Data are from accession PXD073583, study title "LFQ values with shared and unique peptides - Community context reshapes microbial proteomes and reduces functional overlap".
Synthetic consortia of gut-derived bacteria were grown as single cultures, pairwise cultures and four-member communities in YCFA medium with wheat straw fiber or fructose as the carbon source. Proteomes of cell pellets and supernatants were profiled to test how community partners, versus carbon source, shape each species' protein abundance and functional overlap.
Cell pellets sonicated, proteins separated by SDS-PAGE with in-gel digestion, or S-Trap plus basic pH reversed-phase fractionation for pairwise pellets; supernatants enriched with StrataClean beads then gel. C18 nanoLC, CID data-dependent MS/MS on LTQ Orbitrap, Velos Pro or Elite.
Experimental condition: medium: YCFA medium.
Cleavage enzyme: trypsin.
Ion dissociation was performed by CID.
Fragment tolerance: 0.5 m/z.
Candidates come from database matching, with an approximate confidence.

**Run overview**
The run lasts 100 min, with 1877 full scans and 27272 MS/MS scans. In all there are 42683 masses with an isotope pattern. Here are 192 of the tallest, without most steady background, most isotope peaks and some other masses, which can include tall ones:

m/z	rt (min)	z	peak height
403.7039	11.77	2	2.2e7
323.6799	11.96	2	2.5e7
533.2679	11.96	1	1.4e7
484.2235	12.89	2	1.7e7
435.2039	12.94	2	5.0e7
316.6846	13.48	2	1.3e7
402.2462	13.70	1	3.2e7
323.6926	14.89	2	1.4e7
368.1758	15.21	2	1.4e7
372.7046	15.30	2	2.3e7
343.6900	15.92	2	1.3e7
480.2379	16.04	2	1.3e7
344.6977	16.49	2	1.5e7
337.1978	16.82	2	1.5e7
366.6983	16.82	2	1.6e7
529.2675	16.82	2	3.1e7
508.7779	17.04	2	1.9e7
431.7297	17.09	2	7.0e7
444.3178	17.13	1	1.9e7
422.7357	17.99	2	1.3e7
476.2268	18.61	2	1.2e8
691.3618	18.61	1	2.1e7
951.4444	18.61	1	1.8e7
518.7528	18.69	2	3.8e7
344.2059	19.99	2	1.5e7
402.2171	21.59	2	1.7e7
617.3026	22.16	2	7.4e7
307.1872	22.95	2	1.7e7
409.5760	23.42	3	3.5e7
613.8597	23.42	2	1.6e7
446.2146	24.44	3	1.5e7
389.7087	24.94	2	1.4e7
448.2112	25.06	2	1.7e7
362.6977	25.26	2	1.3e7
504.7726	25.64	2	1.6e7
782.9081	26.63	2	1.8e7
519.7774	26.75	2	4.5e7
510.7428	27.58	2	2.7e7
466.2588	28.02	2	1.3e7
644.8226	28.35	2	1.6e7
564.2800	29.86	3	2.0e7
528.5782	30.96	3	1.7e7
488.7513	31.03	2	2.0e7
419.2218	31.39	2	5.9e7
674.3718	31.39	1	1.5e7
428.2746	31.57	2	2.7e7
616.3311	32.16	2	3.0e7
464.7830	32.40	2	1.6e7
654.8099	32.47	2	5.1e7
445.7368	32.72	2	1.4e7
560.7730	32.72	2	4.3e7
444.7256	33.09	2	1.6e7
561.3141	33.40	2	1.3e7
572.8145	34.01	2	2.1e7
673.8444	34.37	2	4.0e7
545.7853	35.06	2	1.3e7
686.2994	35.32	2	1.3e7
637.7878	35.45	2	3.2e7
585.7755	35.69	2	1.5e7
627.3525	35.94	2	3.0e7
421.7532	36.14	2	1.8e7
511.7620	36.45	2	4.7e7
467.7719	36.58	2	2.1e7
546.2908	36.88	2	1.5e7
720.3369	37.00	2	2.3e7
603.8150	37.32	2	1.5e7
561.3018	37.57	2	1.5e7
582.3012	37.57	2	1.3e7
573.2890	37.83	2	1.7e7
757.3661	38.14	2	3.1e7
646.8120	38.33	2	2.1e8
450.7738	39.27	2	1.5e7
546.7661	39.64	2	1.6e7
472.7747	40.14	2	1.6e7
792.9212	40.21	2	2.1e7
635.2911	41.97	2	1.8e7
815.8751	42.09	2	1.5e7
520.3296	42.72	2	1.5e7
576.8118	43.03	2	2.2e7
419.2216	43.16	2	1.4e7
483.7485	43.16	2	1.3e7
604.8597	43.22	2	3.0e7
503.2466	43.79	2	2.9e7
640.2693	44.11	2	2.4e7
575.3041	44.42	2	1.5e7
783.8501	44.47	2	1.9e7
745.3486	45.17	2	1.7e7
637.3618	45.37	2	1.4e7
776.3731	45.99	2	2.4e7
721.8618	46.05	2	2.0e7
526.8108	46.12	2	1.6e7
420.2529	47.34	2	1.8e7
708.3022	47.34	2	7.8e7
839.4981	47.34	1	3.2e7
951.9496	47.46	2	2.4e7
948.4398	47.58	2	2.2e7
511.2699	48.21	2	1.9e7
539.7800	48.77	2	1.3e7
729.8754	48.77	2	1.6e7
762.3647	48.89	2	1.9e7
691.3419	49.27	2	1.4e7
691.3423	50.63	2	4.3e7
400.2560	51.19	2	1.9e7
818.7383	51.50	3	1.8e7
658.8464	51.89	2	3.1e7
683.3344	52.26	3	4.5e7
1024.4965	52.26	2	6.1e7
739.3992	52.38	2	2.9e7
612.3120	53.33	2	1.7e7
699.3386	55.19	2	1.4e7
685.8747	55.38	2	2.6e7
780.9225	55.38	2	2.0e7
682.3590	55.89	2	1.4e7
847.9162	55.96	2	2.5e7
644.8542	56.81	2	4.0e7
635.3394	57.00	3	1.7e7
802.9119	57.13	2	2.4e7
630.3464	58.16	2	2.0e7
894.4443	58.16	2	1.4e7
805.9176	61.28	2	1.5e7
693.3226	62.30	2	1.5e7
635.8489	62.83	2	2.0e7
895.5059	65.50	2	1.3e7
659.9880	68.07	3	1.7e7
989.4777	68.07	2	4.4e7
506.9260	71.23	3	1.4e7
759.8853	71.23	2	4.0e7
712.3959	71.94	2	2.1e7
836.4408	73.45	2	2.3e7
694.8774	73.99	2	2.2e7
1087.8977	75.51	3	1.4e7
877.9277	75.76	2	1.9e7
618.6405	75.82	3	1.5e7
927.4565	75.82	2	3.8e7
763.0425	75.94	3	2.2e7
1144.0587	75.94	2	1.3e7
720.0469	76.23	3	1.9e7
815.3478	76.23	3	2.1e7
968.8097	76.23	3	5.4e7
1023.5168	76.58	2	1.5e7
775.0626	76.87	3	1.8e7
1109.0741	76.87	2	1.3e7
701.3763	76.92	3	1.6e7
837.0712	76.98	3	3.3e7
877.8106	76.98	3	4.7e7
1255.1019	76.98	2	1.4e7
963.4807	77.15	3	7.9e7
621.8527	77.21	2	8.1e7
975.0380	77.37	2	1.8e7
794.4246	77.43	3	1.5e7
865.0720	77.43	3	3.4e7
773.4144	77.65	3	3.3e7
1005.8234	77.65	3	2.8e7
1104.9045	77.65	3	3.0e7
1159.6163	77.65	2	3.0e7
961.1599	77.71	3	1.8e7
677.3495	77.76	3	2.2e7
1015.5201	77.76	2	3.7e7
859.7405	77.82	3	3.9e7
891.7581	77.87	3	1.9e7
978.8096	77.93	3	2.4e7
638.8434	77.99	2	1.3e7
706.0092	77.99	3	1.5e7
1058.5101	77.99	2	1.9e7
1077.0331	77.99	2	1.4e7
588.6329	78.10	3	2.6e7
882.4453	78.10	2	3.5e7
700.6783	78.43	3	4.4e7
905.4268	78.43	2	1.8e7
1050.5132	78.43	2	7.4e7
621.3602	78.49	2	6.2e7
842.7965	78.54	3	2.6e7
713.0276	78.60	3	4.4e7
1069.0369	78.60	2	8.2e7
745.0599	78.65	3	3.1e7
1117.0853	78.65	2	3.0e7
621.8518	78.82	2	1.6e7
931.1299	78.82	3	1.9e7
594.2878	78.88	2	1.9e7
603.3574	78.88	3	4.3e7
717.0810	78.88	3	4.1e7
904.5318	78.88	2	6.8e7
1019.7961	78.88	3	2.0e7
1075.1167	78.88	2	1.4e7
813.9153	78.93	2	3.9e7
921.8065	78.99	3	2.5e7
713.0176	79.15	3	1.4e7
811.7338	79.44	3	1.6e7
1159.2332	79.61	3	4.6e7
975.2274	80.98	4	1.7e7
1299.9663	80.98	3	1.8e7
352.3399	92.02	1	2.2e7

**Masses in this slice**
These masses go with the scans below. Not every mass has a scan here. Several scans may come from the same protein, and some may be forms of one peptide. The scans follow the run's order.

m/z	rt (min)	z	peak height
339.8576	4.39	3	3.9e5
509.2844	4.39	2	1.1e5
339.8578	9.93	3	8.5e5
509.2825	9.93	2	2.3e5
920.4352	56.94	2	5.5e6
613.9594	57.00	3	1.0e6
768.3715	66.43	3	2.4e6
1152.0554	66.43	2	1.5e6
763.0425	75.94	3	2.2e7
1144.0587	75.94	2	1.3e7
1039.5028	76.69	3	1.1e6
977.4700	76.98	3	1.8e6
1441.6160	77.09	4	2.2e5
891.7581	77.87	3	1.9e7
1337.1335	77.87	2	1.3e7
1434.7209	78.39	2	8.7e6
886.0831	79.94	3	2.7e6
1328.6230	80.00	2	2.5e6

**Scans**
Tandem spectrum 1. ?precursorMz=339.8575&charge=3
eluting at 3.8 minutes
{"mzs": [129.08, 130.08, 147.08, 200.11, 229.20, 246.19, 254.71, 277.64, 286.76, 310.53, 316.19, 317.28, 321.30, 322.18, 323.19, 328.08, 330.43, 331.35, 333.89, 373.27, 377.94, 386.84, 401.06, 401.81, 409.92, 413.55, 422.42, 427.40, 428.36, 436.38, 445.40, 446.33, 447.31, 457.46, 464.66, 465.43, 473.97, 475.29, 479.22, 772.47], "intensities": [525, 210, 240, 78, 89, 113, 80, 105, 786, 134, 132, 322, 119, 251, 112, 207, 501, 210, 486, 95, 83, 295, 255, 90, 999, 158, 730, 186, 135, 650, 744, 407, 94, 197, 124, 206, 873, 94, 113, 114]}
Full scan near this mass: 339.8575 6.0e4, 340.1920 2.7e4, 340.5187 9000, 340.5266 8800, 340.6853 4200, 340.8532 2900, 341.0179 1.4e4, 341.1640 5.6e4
Assignment: AKKEDEAVK
Chance of being right: 99%
Annotated peaks:
147.08 → y_1 +K
246.19 → y_2 +V
317.28 → y_3 +A
409.92 → y_7^2
473.97 → y_8^2 +K
200.11 → b_2 +AK
457.46 → b_4 +KE
286.76 → b_5^2 +D
772.47 → b_7 +EA
386.84 → b_7^2
436.38 → b_8^2 +V
129.08 → y_1-H2O
377.94 → b_7-H2O^2
427.40 → b_8-H2O^2
229.20 → b_4^2 or y_2-NH3
333.89 → precursor-H2O^3

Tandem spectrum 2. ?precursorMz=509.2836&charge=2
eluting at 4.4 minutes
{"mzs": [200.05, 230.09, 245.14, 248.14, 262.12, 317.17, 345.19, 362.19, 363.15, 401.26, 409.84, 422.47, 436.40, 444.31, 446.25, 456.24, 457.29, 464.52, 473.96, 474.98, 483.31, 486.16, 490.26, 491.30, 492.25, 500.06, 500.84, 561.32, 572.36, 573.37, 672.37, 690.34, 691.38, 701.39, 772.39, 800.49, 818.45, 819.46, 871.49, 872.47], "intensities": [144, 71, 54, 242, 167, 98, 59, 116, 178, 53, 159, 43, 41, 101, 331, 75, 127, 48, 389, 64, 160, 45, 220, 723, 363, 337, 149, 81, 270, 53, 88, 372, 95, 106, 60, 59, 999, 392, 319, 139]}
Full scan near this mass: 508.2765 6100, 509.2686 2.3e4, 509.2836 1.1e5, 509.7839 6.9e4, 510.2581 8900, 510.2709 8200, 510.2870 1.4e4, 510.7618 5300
The same neutral mass as scan 1, in a different charge state. The peaks in common include scan 1's b_2, b_4, b_7, b_8^2, y_3, y_7^2 and y_8^2.
Assignment: AKKEDEAVK
Chance of being right: 99%
Annotated peaks:
317.17 → y_3 +AVK
446.25 → y_4 +E
561.32 → y_5 +D
690.34 → y_6 +E
818.45 → y_7 +K
409.84 → y_7^2
473.96 → y_8^2 +K
200.05 → b_2 +AK
457.29 → b_4 +KE
572.36 → b_5 +D
701.39 → b_6 +E
772.39 → b_7 +A
871.49 → b_8 +V
436.40 → b_8^2
672.37 → y_6-H2O
800.49 → y_7-H2O
500.06 → precursor-H2O^2
573.37 → b_5 isotope
691.38 → y_6 isotope
819.46 → y_7 isotope
872.47 → b_8 isotope

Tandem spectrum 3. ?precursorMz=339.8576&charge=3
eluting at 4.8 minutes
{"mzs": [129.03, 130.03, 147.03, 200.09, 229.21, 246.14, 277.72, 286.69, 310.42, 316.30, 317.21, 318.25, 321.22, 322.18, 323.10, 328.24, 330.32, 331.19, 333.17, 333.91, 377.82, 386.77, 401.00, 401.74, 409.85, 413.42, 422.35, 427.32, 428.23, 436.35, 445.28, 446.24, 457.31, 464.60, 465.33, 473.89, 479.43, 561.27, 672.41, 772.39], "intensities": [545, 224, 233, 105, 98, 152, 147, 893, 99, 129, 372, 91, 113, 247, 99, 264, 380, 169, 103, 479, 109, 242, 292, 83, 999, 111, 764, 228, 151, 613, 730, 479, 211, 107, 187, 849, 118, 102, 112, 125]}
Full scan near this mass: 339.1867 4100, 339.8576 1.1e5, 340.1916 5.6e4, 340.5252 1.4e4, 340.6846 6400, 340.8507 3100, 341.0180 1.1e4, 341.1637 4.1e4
The same precursor as scan 1. Recurring here: that scan's b_7, b_7^2, b_8^2, y_1, y_2, y_3, y_7^2 and y_8^2.
Assignment: AKKEDEAVK
Chance of being right: 99%
Annotated peaks:
147.03 → y_1 +K
246.14 → y_2 +V
317.21 → y_3 +A
561.27 → y_5 +DE
409.85 → y_7^2 +KE
473.89 → y_8^2 +K
316.30 → y_8^3
200.09 → b_2 +AK
328.24 → b_3 +K
457.31 → b_4 +E
286.69 → b_5^2 +D
772.39 → b_7 +EA
386.77 → b_7^2
436.35 → b_8^2 +V
129.03 → y_1-H2O
277.72 → b_5-H2O^2
377.82 → b_7-H2O^2
427.32 → b_8-H2O^2
229.21 → b_4^2 or y_2-NH3
333.91 → precursor-H2O^3

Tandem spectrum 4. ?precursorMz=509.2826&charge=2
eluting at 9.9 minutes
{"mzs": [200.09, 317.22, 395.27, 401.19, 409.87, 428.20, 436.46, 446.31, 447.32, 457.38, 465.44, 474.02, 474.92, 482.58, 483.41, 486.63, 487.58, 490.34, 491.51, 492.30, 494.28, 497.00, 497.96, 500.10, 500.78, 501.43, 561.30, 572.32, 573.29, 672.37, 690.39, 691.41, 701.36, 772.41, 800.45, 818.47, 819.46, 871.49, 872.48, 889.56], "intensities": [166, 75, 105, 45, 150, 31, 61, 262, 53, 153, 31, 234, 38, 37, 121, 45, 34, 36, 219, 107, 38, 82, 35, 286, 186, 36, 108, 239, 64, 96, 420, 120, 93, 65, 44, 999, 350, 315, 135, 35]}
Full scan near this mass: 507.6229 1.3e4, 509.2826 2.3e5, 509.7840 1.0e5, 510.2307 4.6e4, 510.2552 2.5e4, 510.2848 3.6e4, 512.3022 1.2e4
The same neutral mass as scan 1, in a different charge state, but 6 min later. Recurring here: scan 1's b_2, b_4, b_7, y_3, y_7^2 and y_8^2.
Assignment: AKKEDEAVK
Chance of being right: 99%
Annotated peaks:
317.22 → y_3 +AVK
446.31 → y_4 +E
561.30 → y_5 +D
690.39 → y_6 +E
818.47 → y_7 +K
409.87 → y_7^2
474.02 → y_8^2 +K
200.09 → b_2 +AK
457.38 → b_4 +KE
572.32 → b_5 +D
701.36 → b_6 +E
772.41 → b_7 +A
871.49 → b_8 +V
428.20 → y_4-H2O
672.37 → y_6-H2O
800.45 → y_7-H2O
447.32 → y_4 isotope
573.29 → b_5 isotope
691.41 → y_6 isotope
819.46 → y_7 isotope
872.48 → b_8 isotope

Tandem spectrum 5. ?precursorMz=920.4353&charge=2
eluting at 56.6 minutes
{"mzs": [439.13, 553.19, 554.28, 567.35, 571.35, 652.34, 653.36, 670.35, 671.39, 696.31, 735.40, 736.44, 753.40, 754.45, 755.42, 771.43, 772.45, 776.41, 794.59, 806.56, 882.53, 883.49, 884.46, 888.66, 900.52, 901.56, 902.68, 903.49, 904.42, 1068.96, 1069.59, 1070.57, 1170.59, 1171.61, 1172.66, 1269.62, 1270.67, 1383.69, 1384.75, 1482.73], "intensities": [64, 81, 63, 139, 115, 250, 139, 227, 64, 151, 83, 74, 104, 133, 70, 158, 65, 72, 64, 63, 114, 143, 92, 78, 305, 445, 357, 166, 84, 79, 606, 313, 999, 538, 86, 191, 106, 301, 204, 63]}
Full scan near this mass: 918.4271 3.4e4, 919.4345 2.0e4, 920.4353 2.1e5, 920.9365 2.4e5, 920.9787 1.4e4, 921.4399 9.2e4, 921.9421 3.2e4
Assignment: EVEVNVTFPEEYQEK
Chance of being right: 99%
Annotated peaks:
567.35 → y_4
696.31 → y_5 +E
1069.59 → y_8 +FPE
1170.59 → y_9 +T
1269.62 → y_10 +V
1383.69 → y_11 +N
1482.73 → y_12 +V
806.56 → y_13^2 +E
571.35 → b_5
670.35 → b_6 +V
771.43 → b_7 +T
439.13 → b_4-H2O
553.19 → b_5-H2O
652.34 → b_6-H2O
753.40 → b_7-H2O
754.45 → b_7-NH3
900.52 → b_8-H2O
901.56 → b_8-NH3
671.39 → b_6 isotope
755.42 → b_7-NH3 isotope
772.45 → b_7 isotope
1070.57 → y_8 isotope
1171.61 → y_9 isotope
1270.67 → y_10 isotope
1384.75 → y_11 isotope

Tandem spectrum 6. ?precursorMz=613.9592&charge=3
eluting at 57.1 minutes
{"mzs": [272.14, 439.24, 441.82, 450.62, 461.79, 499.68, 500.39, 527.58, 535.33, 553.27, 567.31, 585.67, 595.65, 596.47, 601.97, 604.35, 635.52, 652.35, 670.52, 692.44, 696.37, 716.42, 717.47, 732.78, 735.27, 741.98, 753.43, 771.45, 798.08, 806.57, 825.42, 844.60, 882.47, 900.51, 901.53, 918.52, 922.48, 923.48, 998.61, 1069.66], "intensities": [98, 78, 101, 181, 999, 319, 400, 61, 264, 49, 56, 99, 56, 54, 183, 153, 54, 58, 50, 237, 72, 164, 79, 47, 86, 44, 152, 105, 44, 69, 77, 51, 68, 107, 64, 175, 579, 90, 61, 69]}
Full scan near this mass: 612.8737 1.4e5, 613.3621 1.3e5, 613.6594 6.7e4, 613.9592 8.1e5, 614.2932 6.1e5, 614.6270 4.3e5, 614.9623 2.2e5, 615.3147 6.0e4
Same neutral mass as scan 5, in a different charge state and at about the same time. Recurring here: scan 5's b_6, b_7, y_4, y_5, y_8 and y_13^2.
Assignment: EVEVNVTFPEEYQEK
Chance of being right: 99%
Annotated peaks:
567.31 → y_4
696.37 → y_5 +E
825.42 → y_6 +E
922.48 → y_7 +P
461.79 → y_7^2
1069.66 → y_8 +F
535.33 → y_8^2
585.67 → y_9^2 +T
635.52 → y_10^2 +V
692.44 → y_11^2 +N
741.98 → y_12^2 +V
806.57 → y_13^2 +E
670.52 → b_6
771.45 → b_7 +T
918.52 → b_8 +F
439.24 → b_4-H2O
553.27 → b_5-H2O
652.35 → b_6-H2O
753.43 → b_7-H2O
900.51 → b_8-H2O
998.61 → b_9-NH3
499.68 → b_9-H2O^2
923.48 → y_7 isotope

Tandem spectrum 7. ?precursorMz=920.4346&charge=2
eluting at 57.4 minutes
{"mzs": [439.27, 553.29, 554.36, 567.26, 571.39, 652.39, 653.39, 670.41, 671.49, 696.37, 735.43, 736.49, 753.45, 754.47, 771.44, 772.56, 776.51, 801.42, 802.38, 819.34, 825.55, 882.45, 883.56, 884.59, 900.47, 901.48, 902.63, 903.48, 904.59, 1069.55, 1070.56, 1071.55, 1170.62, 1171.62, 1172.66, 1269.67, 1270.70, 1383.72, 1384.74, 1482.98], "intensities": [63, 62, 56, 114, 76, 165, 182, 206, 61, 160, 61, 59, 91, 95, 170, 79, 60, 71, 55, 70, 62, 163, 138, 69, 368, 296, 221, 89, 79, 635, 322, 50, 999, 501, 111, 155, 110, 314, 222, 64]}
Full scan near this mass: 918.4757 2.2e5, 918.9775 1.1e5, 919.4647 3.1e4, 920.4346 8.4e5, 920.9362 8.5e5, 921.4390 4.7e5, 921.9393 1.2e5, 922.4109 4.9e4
The same neutral mass as scan 6, at another charge and at about the same time. Shared peaks include that scan's b_6, b_7, y_4, y_5, y_6 and y_8.
Assignment: EVEVNVTFPEEYQEK
Chance of being right: 99%
Annotated peaks:
567.26 → y_4
696.37 → y_5 +E
825.55 → y_6 +E
1069.55 → y_8 +FP
1170.62 → y_9 +T
1269.67 → y_10 +V
1383.72 → y_11 +N
571.39 → b_5
670.41 → b_6 +V
771.44 → b_7 +T
439.27 → b_4-H2O
553.29 → b_5-H2O
652.39 → b_6-H2O
653.39 → b_6-NH3
753.45 → b_7-H2O
754.47 → b_7-NH3
900.47 → b_8-H2O
671.49 → b_6 isotope
772.56 → b_7 isotope
1070.56 → y_8 isotope
1171.62 → y_9 isotope
1270.70 → y_10 isotope
1384.74 → y_11 isotope

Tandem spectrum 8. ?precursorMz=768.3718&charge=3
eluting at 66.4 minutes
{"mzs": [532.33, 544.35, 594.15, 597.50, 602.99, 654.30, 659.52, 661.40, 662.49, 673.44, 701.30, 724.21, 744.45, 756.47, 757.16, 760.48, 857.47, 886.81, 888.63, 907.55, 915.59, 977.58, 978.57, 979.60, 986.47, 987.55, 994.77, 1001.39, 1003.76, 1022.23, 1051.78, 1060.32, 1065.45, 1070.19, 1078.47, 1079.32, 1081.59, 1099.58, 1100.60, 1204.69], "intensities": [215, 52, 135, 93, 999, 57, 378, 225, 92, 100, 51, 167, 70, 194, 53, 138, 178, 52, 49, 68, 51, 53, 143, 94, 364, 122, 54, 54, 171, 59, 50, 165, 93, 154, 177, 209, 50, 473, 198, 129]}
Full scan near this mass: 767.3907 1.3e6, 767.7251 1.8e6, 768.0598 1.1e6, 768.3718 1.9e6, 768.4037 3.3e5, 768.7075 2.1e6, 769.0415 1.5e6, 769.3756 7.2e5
Assignment: ALIDDSEIELPEAM[+15.9949]VETQQR
Chance of being right: 99%
Annotated peaks:
532.33 → y_4
661.40 → y_5 +E
760.48 → y_6 +V
907.55 → y_7 +M[+15.9949]
978.57 → y_8 +A
1204.69 → y_10 +PE
602.99 → y_10^2
659.52 → y_11^2 +L
724.21 → y_12^2 +E
888.63 → y_15^2 +SEI
1003.76 → y_17^2 +DD
1060.32 → y_18^2 +I
744.45 → b_7
857.47 → b_8 +I
986.47 → b_9 +E
1099.58 → b_10 +L
1065.45 → b_19^2
1081.59 → b_10-H2O
654.30 → b_12-H2O^2
662.49 → y_5 isotope
979.60 → y_8 isotope
987.55 → b_9 isotope
1100.60 → b_10 isotope

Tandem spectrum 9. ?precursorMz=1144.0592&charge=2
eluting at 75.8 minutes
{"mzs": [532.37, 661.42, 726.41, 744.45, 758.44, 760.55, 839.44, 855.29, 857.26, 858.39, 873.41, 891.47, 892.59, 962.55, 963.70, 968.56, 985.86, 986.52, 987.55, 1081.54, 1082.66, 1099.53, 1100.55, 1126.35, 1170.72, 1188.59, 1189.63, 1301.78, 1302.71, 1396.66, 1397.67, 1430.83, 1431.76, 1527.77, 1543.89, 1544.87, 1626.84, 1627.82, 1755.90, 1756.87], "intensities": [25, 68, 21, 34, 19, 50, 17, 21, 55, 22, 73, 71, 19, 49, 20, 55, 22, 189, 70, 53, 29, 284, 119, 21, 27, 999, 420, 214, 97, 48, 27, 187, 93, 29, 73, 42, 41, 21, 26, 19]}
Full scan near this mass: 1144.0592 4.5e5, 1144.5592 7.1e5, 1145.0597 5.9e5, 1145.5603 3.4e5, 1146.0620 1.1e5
Against scan 8, this peptide measures about 15.99 Da lighter. The peaks in common include that scan's b_7, b_9, b_10, y_4, y_5 and y_6. Moved by the same mass: scan 8's y_7 to 891.47, y_8 to 962.55, y_10 to 1188.59.
Assignment: ALIDDSEIELPEAMVETQQR
Chance of being right: 90%
Annotated peaks:
532.37 → y_4
661.42 → y_5 +E
760.55 → y_6 +V
891.47 → y_7 +M
962.55 → y_8 +A
1188.59 → y_10 +PE
1301.78 → y_11 +L
1430.83 → y_12 +E
1543.89 → y_13 +I
744.45 → b_7
986.52 → b_9 +IE
1099.53 → b_10 +L
1396.66 → b_13 +PEA
1527.77 → b_14 +M
1626.84 → b_15 +V
1755.90 → b_16 +E
873.41 → y_7-H2O
1170.72 → y_10-H2O
726.41 → b_7-H2O
839.44 → b_8-H2O
968.56 → b_9-H2O
1081.54 → b_10-H2O
892.59 → y_7 isotope
963.70 → y_8 isotope
987.55 → b_9 isotope
1082.66 → b_10-H2O isotope
1100.55 → b_10 isotope
1189.63 → y_10 isotope
1302.71 → y_11 isotope
1397.67 → b_13 isotope
1431.76 → y_12 isotope
1544.87 → y_13 isotope
1627.82 → b_15 isotope
1756.87 → b_16 isotope

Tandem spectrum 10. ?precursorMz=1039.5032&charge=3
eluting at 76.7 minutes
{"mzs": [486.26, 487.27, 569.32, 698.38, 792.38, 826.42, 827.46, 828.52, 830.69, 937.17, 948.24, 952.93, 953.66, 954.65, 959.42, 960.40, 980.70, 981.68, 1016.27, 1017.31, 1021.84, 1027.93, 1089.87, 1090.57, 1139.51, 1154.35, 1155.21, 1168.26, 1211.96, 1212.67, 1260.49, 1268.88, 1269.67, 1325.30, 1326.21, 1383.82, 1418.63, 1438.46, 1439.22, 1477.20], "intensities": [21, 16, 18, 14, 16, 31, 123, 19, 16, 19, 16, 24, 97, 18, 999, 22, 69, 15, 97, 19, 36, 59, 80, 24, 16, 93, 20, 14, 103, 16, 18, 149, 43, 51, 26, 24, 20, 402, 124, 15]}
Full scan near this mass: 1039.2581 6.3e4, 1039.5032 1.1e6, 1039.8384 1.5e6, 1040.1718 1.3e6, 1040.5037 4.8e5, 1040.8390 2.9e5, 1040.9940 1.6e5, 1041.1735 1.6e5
Assignment: QLPELNDEFASNVSEFETLAEYKESVK
Chance of being right: 90%
Annotated peaks:
953.66 → y_8
980.70 → y_17^2
1016.27 → y_18^2 +A
1089.87 → y_19^2 +F
1154.35 → y_20^2 +E
1211.96 → y_21^2 +D
1268.88 → y_22^2 +N
1325.30 → y_23^2 +L
1438.46 → y_25^2 +PE
959.42 → y_25^3
1383.82 → b_24-H2O^2
954.65 → y_8 isotope

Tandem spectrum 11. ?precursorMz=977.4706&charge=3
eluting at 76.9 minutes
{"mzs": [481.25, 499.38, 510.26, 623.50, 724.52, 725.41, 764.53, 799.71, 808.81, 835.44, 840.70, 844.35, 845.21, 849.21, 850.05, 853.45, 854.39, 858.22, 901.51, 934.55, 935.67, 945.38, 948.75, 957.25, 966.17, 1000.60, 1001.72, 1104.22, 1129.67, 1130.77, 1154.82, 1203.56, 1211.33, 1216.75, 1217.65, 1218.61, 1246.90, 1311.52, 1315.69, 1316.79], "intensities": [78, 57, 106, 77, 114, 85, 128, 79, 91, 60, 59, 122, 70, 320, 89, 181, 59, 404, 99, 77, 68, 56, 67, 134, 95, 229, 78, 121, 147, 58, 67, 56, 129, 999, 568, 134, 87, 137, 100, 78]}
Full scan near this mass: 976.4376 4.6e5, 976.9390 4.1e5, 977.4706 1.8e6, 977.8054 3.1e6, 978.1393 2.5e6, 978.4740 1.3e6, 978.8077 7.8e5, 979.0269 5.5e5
Assignment: EKQLPELNDEFASNVSEFETLAEYK
Chance of being right: 99%
Annotated peaks:
510.26 → y_4
623.50 → y_5 +L
724.52 → y_6 +T
853.45 → y_7 +E
1000.60 → y_8 +F
1129.67 → y_9 +E
1315.69 → y_11 +VS
499.38 → b_4
808.81 → b_14^2
858.22 → b_15^2 +V
901.51 → b_16^2 +S
966.17 → b_17^2 +E
1154.82 → b_20^2 +FET
1211.33 → b_21^2 +L
1246.90 → b_22^2 +A
1311.52 → b_23^2 +E
835.44 → y_7-H2O
481.25 → b_4-H2O
849.21 → b_15-H2O^2
957.25 → b_17-H2O^2
1216.75 → y_10 or y_21^2
854.39 → y_7 isotope
1001.72 → y_8 isotope
1130.77 → y_9 isotope
1316.79 → y_11 isotope

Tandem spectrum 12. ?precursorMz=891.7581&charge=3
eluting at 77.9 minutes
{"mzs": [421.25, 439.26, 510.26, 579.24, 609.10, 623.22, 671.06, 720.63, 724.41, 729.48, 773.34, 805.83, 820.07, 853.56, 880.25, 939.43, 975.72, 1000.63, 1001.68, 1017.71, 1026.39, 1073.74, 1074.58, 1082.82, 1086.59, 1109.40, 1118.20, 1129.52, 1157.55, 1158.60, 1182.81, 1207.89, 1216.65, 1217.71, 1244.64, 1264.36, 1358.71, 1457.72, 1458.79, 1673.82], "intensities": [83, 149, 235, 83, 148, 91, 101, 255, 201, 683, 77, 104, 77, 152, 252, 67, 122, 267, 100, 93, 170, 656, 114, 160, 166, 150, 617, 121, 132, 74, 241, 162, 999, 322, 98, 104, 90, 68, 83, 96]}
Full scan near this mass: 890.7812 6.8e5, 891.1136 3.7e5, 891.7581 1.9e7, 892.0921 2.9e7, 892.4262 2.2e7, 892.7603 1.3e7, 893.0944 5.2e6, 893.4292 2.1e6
Compared with scan 11, the neutral mass is about 257.14 Da lighter. Shared peaks include that scan's y_4, y_6, y_7, y_8 and y_9. Shifted by that mass, divided by the ion's charge: scan 11's b_15^2 to 729.48 (b_13^2 here), b_16^2 to 773.34 (b_14^2 here), b_20^2 to 1026.39 (b_18^2 here), b_21^2 to 1082.82 (b_19^2 here), b_22^2 to 1118.20 (b_20^2 here).
Assignment: QLPELNDEFASNVSEFETLAEYK
Chance of being right: 98%
Annotated peaks:
439.26 → y_3 +EYK
510.26 → y_4 +A
724.41 → y_6 +TL
853.56 → y_7 +E
1000.63 → y_8 +F
1129.52 → y_9 +E
1216.65 → y_10 +S
609.10 → y_10^2
939.43 → b_8
1086.59 → b_9 +F
1157.55 → b_10 +A
1244.64 → b_11 +S
1358.71 → b_12 +N
1457.72 → b_13 +V
729.48 → b_13^2
773.34 → b_14^2 +S
1673.82 → b_15 +E
975.72 → b_17^2 +FE
1026.39 → b_18^2 +T
1082.82 → b_19^2 +L
1118.20 → b_20^2 +A
1182.81 → b_21^2 +E
421.25 → y_3-H2O
671.06 → b_12-H2O^2
720.63 → b_13-H2O^2
1073.74 → b_19-H2O^2
623.22 → b_11^2 or y_5
1264.36 → b_22^2 or y_22-H2O^2
1001.68 → y_8 isotope
1158.60 → b_10 isotope
1217.71 → y_10 isotope

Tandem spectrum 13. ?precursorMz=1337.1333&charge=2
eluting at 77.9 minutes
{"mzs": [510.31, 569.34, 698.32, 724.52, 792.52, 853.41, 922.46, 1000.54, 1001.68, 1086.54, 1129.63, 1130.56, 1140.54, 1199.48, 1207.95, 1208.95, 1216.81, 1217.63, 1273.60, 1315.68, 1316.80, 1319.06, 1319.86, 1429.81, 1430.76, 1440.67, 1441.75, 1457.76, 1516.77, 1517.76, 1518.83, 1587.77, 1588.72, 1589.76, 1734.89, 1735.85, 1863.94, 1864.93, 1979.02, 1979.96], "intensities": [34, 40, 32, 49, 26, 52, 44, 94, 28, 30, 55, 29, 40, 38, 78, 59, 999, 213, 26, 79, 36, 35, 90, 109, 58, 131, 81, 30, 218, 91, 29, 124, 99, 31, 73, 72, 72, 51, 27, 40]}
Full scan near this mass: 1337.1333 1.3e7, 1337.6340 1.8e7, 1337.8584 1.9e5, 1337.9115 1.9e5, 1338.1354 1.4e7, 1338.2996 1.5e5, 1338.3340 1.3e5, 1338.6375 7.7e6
Same neutral mass as scan 12, at another charge and at about the same time. Recurring here: scan 12's b_9, b_13, y_4, y_6, y_7 and y_8.
Assignment: QLPELNDEFASNVSEFETLAEYK
Chance of being right: 99%
Annotated peaks:
510.31 → y_4
724.52 → y_6 +TL
853.41 → y_7 +E
1000.54 → y_8 +F
1315.68 → y_11 +VSE
1429.81 → y_12 +N
1516.77 → y_13 +S
1587.77 → y_14 +A
1734.89 → y_15 +F
1863.94 → y_16 +E
1979.02 → y_17 +D
1086.54 → b_9
1457.76 → b_13
792.52 → b_7-H2O
922.46 → b_8-NH3
1140.54 → b_10-NH3
1440.67 → b_13-NH3
1216.81 → y_21^2 or y_10
1001.68 → y_8 isotope
1316.80 → y_11 isotope
1430.76 → y_12 isotope
1441.75 → b_13-NH3 isotope
1517.76 → y_13 isotope
1588.72 → y_14 isotope
1735.85 → y_15 isotope
1864.93 → y_16 isotope
1979.96 → y_17 isotope

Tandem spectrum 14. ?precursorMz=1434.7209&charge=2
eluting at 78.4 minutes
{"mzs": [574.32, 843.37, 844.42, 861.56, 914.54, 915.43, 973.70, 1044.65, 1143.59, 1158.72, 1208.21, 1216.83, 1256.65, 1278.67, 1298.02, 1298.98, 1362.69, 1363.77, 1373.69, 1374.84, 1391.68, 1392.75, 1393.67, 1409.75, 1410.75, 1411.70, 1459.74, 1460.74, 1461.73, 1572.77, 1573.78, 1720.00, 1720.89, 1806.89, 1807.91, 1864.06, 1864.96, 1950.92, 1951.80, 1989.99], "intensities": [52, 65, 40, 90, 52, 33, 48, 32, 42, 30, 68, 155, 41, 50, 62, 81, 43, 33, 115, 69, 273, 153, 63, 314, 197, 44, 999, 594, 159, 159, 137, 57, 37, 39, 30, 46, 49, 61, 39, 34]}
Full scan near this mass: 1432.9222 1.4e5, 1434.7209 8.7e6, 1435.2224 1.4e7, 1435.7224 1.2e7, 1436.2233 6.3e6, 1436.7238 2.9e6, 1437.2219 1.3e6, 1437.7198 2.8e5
Assignment: GTDYPLTIGSGSFIPGFEDQLVGAEIGK
Chance of being right: 90%
Annotated peaks:
574.32 → y_6
914.54 → y_9 +QLV
1158.72 → y_11 +ED
1362.69 → y_13 +GF
1459.74 → y_14 +P
1572.77 → y_15 +I
1720.00 → y_16 +F
1806.89 → y_17 +S
1864.06 → y_18 +G
1950.92 → y_19 +S
1216.83 → y_24^2
861.56 → b_8
1409.75 → b_14
1989.99 → y_20-H2O
843.37 → b_8-H2O
1044.65 → b_11-H2O
1278.67 → b_13-H2O
1391.68 → b_14-H2O
844.42 → b_8-H2O isotope
915.43 → y_9 isotope
1363.77 → y_13 isotope
1392.75 → b_14-H2O isotope
1410.75 → b_14 isotope
1460.74 → y_14 isotope
1573.78 → y_15 isotope
1720.89 → y_16 isotope
1807.91 → y_17 isotope
1864.96 → y_18 isotope
1951.80 → y_19 isotope

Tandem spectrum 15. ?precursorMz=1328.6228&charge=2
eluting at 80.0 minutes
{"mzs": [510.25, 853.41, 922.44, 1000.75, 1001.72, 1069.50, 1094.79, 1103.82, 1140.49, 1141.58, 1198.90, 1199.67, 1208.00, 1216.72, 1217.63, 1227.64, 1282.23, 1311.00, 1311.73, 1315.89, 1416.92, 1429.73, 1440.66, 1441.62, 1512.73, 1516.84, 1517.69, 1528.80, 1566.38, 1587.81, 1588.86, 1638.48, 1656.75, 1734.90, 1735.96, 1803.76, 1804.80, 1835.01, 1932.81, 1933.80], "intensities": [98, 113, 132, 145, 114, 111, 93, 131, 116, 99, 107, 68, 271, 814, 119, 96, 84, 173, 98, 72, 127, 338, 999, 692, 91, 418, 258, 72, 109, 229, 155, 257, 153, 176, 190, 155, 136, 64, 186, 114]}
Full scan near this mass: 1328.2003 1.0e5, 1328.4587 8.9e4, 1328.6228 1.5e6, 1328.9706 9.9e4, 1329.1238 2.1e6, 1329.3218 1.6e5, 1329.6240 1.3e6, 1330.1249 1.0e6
Compared with scan 13, this peptide measures about 17.02 Da lighter. Recurring here: that scan's y_4, y_7, y_8, y_11, y_12, y_13, y_14 and y_15. Moved by the same mass: scan 13's b_9 to 1069.50, b_13 to 1440.66.
Assignment: [-17.0265]-QLPELNDEFASNVSEFETLAEYK
Chance of being right: 99%
Annotated peaks:
510.25 → y_4
853.41 → y_7 +ETL
1000.75 → y_8 +F
1315.89 → y_11 +VSE
1429.73 → y_12 +N
1516.84 → y_13 +S
1587.81 → y_14 +A
1734.90 → y_15 +F
1103.82 → y_19^2
922.44 → b_8
1069.50 → b_9 +F
1140.49 → b_10 +A
1227.64 → b_11 +S
1440.66 → b_13 +NV
1656.75 → b_15 +SE
1803.76 → b_16 +F
1932.81 → b_17 +E
1094.79 → y_19-H2O^2
1216.72 → y_10 or y_21^2
1001.72 → y_8 isotope
1141.58 → b_10 isotope
1441.62 → b_13 isotope
1517.69 → y_13 isotope
1588.86 → y_14 isotope
1735.96 → y_15 isotope
1804.80 → b_16 isotope
1933.80 → b_17 isotope

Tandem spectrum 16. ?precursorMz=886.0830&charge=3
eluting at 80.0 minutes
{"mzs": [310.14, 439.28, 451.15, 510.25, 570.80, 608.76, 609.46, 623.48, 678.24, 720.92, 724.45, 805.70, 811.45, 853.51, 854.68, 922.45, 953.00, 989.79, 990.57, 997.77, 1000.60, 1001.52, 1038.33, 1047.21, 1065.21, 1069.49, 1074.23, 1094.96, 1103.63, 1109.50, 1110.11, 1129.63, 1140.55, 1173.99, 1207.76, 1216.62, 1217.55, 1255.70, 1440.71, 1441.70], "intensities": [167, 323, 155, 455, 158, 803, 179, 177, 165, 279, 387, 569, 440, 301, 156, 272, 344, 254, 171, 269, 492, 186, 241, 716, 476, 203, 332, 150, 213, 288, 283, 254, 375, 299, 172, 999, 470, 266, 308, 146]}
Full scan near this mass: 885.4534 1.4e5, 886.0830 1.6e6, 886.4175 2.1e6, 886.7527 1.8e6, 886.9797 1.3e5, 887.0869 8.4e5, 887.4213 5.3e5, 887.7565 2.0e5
The same neutral mass as scan 15, in a different charge state and at about the same time. The peaks in common include that scan's b_8, b_9, b_10, b_13, y_4, y_7, y_8 and y_19^2.
Assignment: [-17.0265]-QLPELNDEFASNVSEFETLAEYK
Chance of being right: 99%
Annotated peaks:
310.14 → y_2 +YK
439.28 → y_3 +E
510.25 → y_4 +A
623.48 → y_5 +L
724.45 → y_6 +T
853.51 → y_7 +E
1000.60 → y_8 +F
1129.63 → y_9 +E
1216.62 → y_10 +S
608.76 → y_10^2
989.79 → y_17^2
1047.21 → y_18^2 +N
1103.63 → y_19^2 +L
451.15 → b_4
922.45 → b_8
1069.49 → b_9 +F
1140.55 → b_10 +A
570.80 → b_10^2
1440.71 → b_13 +SNV
720.92 → b_13^2
1074.23 → b_19^2
1109.50 → b_20^2 +A
1173.99 → b_21^2 +E
1255.70 → b_22^2 +Y
1207.76 → y_21-H2O^2
1065.21 → b_19-H2O^2
854.68 → y_7 isotope
1001.52 → y_8 isotope
1217.55 → y_10 isotope
1441.70 → b_13 isotope

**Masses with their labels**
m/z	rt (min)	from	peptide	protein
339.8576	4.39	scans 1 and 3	AKKEDEAVK	tig
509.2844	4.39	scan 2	AKKEDEAVK	tig
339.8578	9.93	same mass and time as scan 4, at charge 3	AKKEDEAVK	tig
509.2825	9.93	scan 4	AKKEDEAVK	tig
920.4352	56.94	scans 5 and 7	EVEVNVTFPEEYQEK	tig
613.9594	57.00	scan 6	EVEVNVTFPEEYQEK	tig
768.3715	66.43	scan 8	ALIDDSEIELPEAM[+15.9949]VETQQR	tig
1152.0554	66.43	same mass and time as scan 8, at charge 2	ALIDDSEIELPEAM[+15.9949]VETQQR	tig
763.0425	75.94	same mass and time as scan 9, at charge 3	ALIDDSEIELPEAMVETQQR	tig
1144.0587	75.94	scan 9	ALIDDSEIELPEAMVETQQR	tig
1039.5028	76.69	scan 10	QLPELNDEFASNVSEFETLAEYKESVK	tig
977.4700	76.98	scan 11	EKQLPELNDEFASNVSEFETLAEYK	tig
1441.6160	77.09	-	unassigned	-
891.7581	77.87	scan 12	QLPELNDEFASNVSEFETLAEYK	tig
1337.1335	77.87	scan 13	QLPELNDEFASNVSEFETLAEYK	tig
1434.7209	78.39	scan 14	GTDYPLTIGSGSFIPGFEDQLVGAEIGK	tig
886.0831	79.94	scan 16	[-17.0265]-QLPELNDEFASNVSEFETLAEYK	tig
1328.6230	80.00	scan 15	[-17.0265]-QLPELNDEFASNVSEFETLAEYK	tig

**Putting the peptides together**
- Scans 1, 2, 3, 4, 5, 6, 7, 8, 9, 10, 11, 12, 13, 14, 15 and 16: 7 peptides of Trigger factor (tig, A0A1M6FL79, Butyrivibrio fibrisolvens). These scans cover residues 184-226, 244-272 and 285-313 of its 488 residues.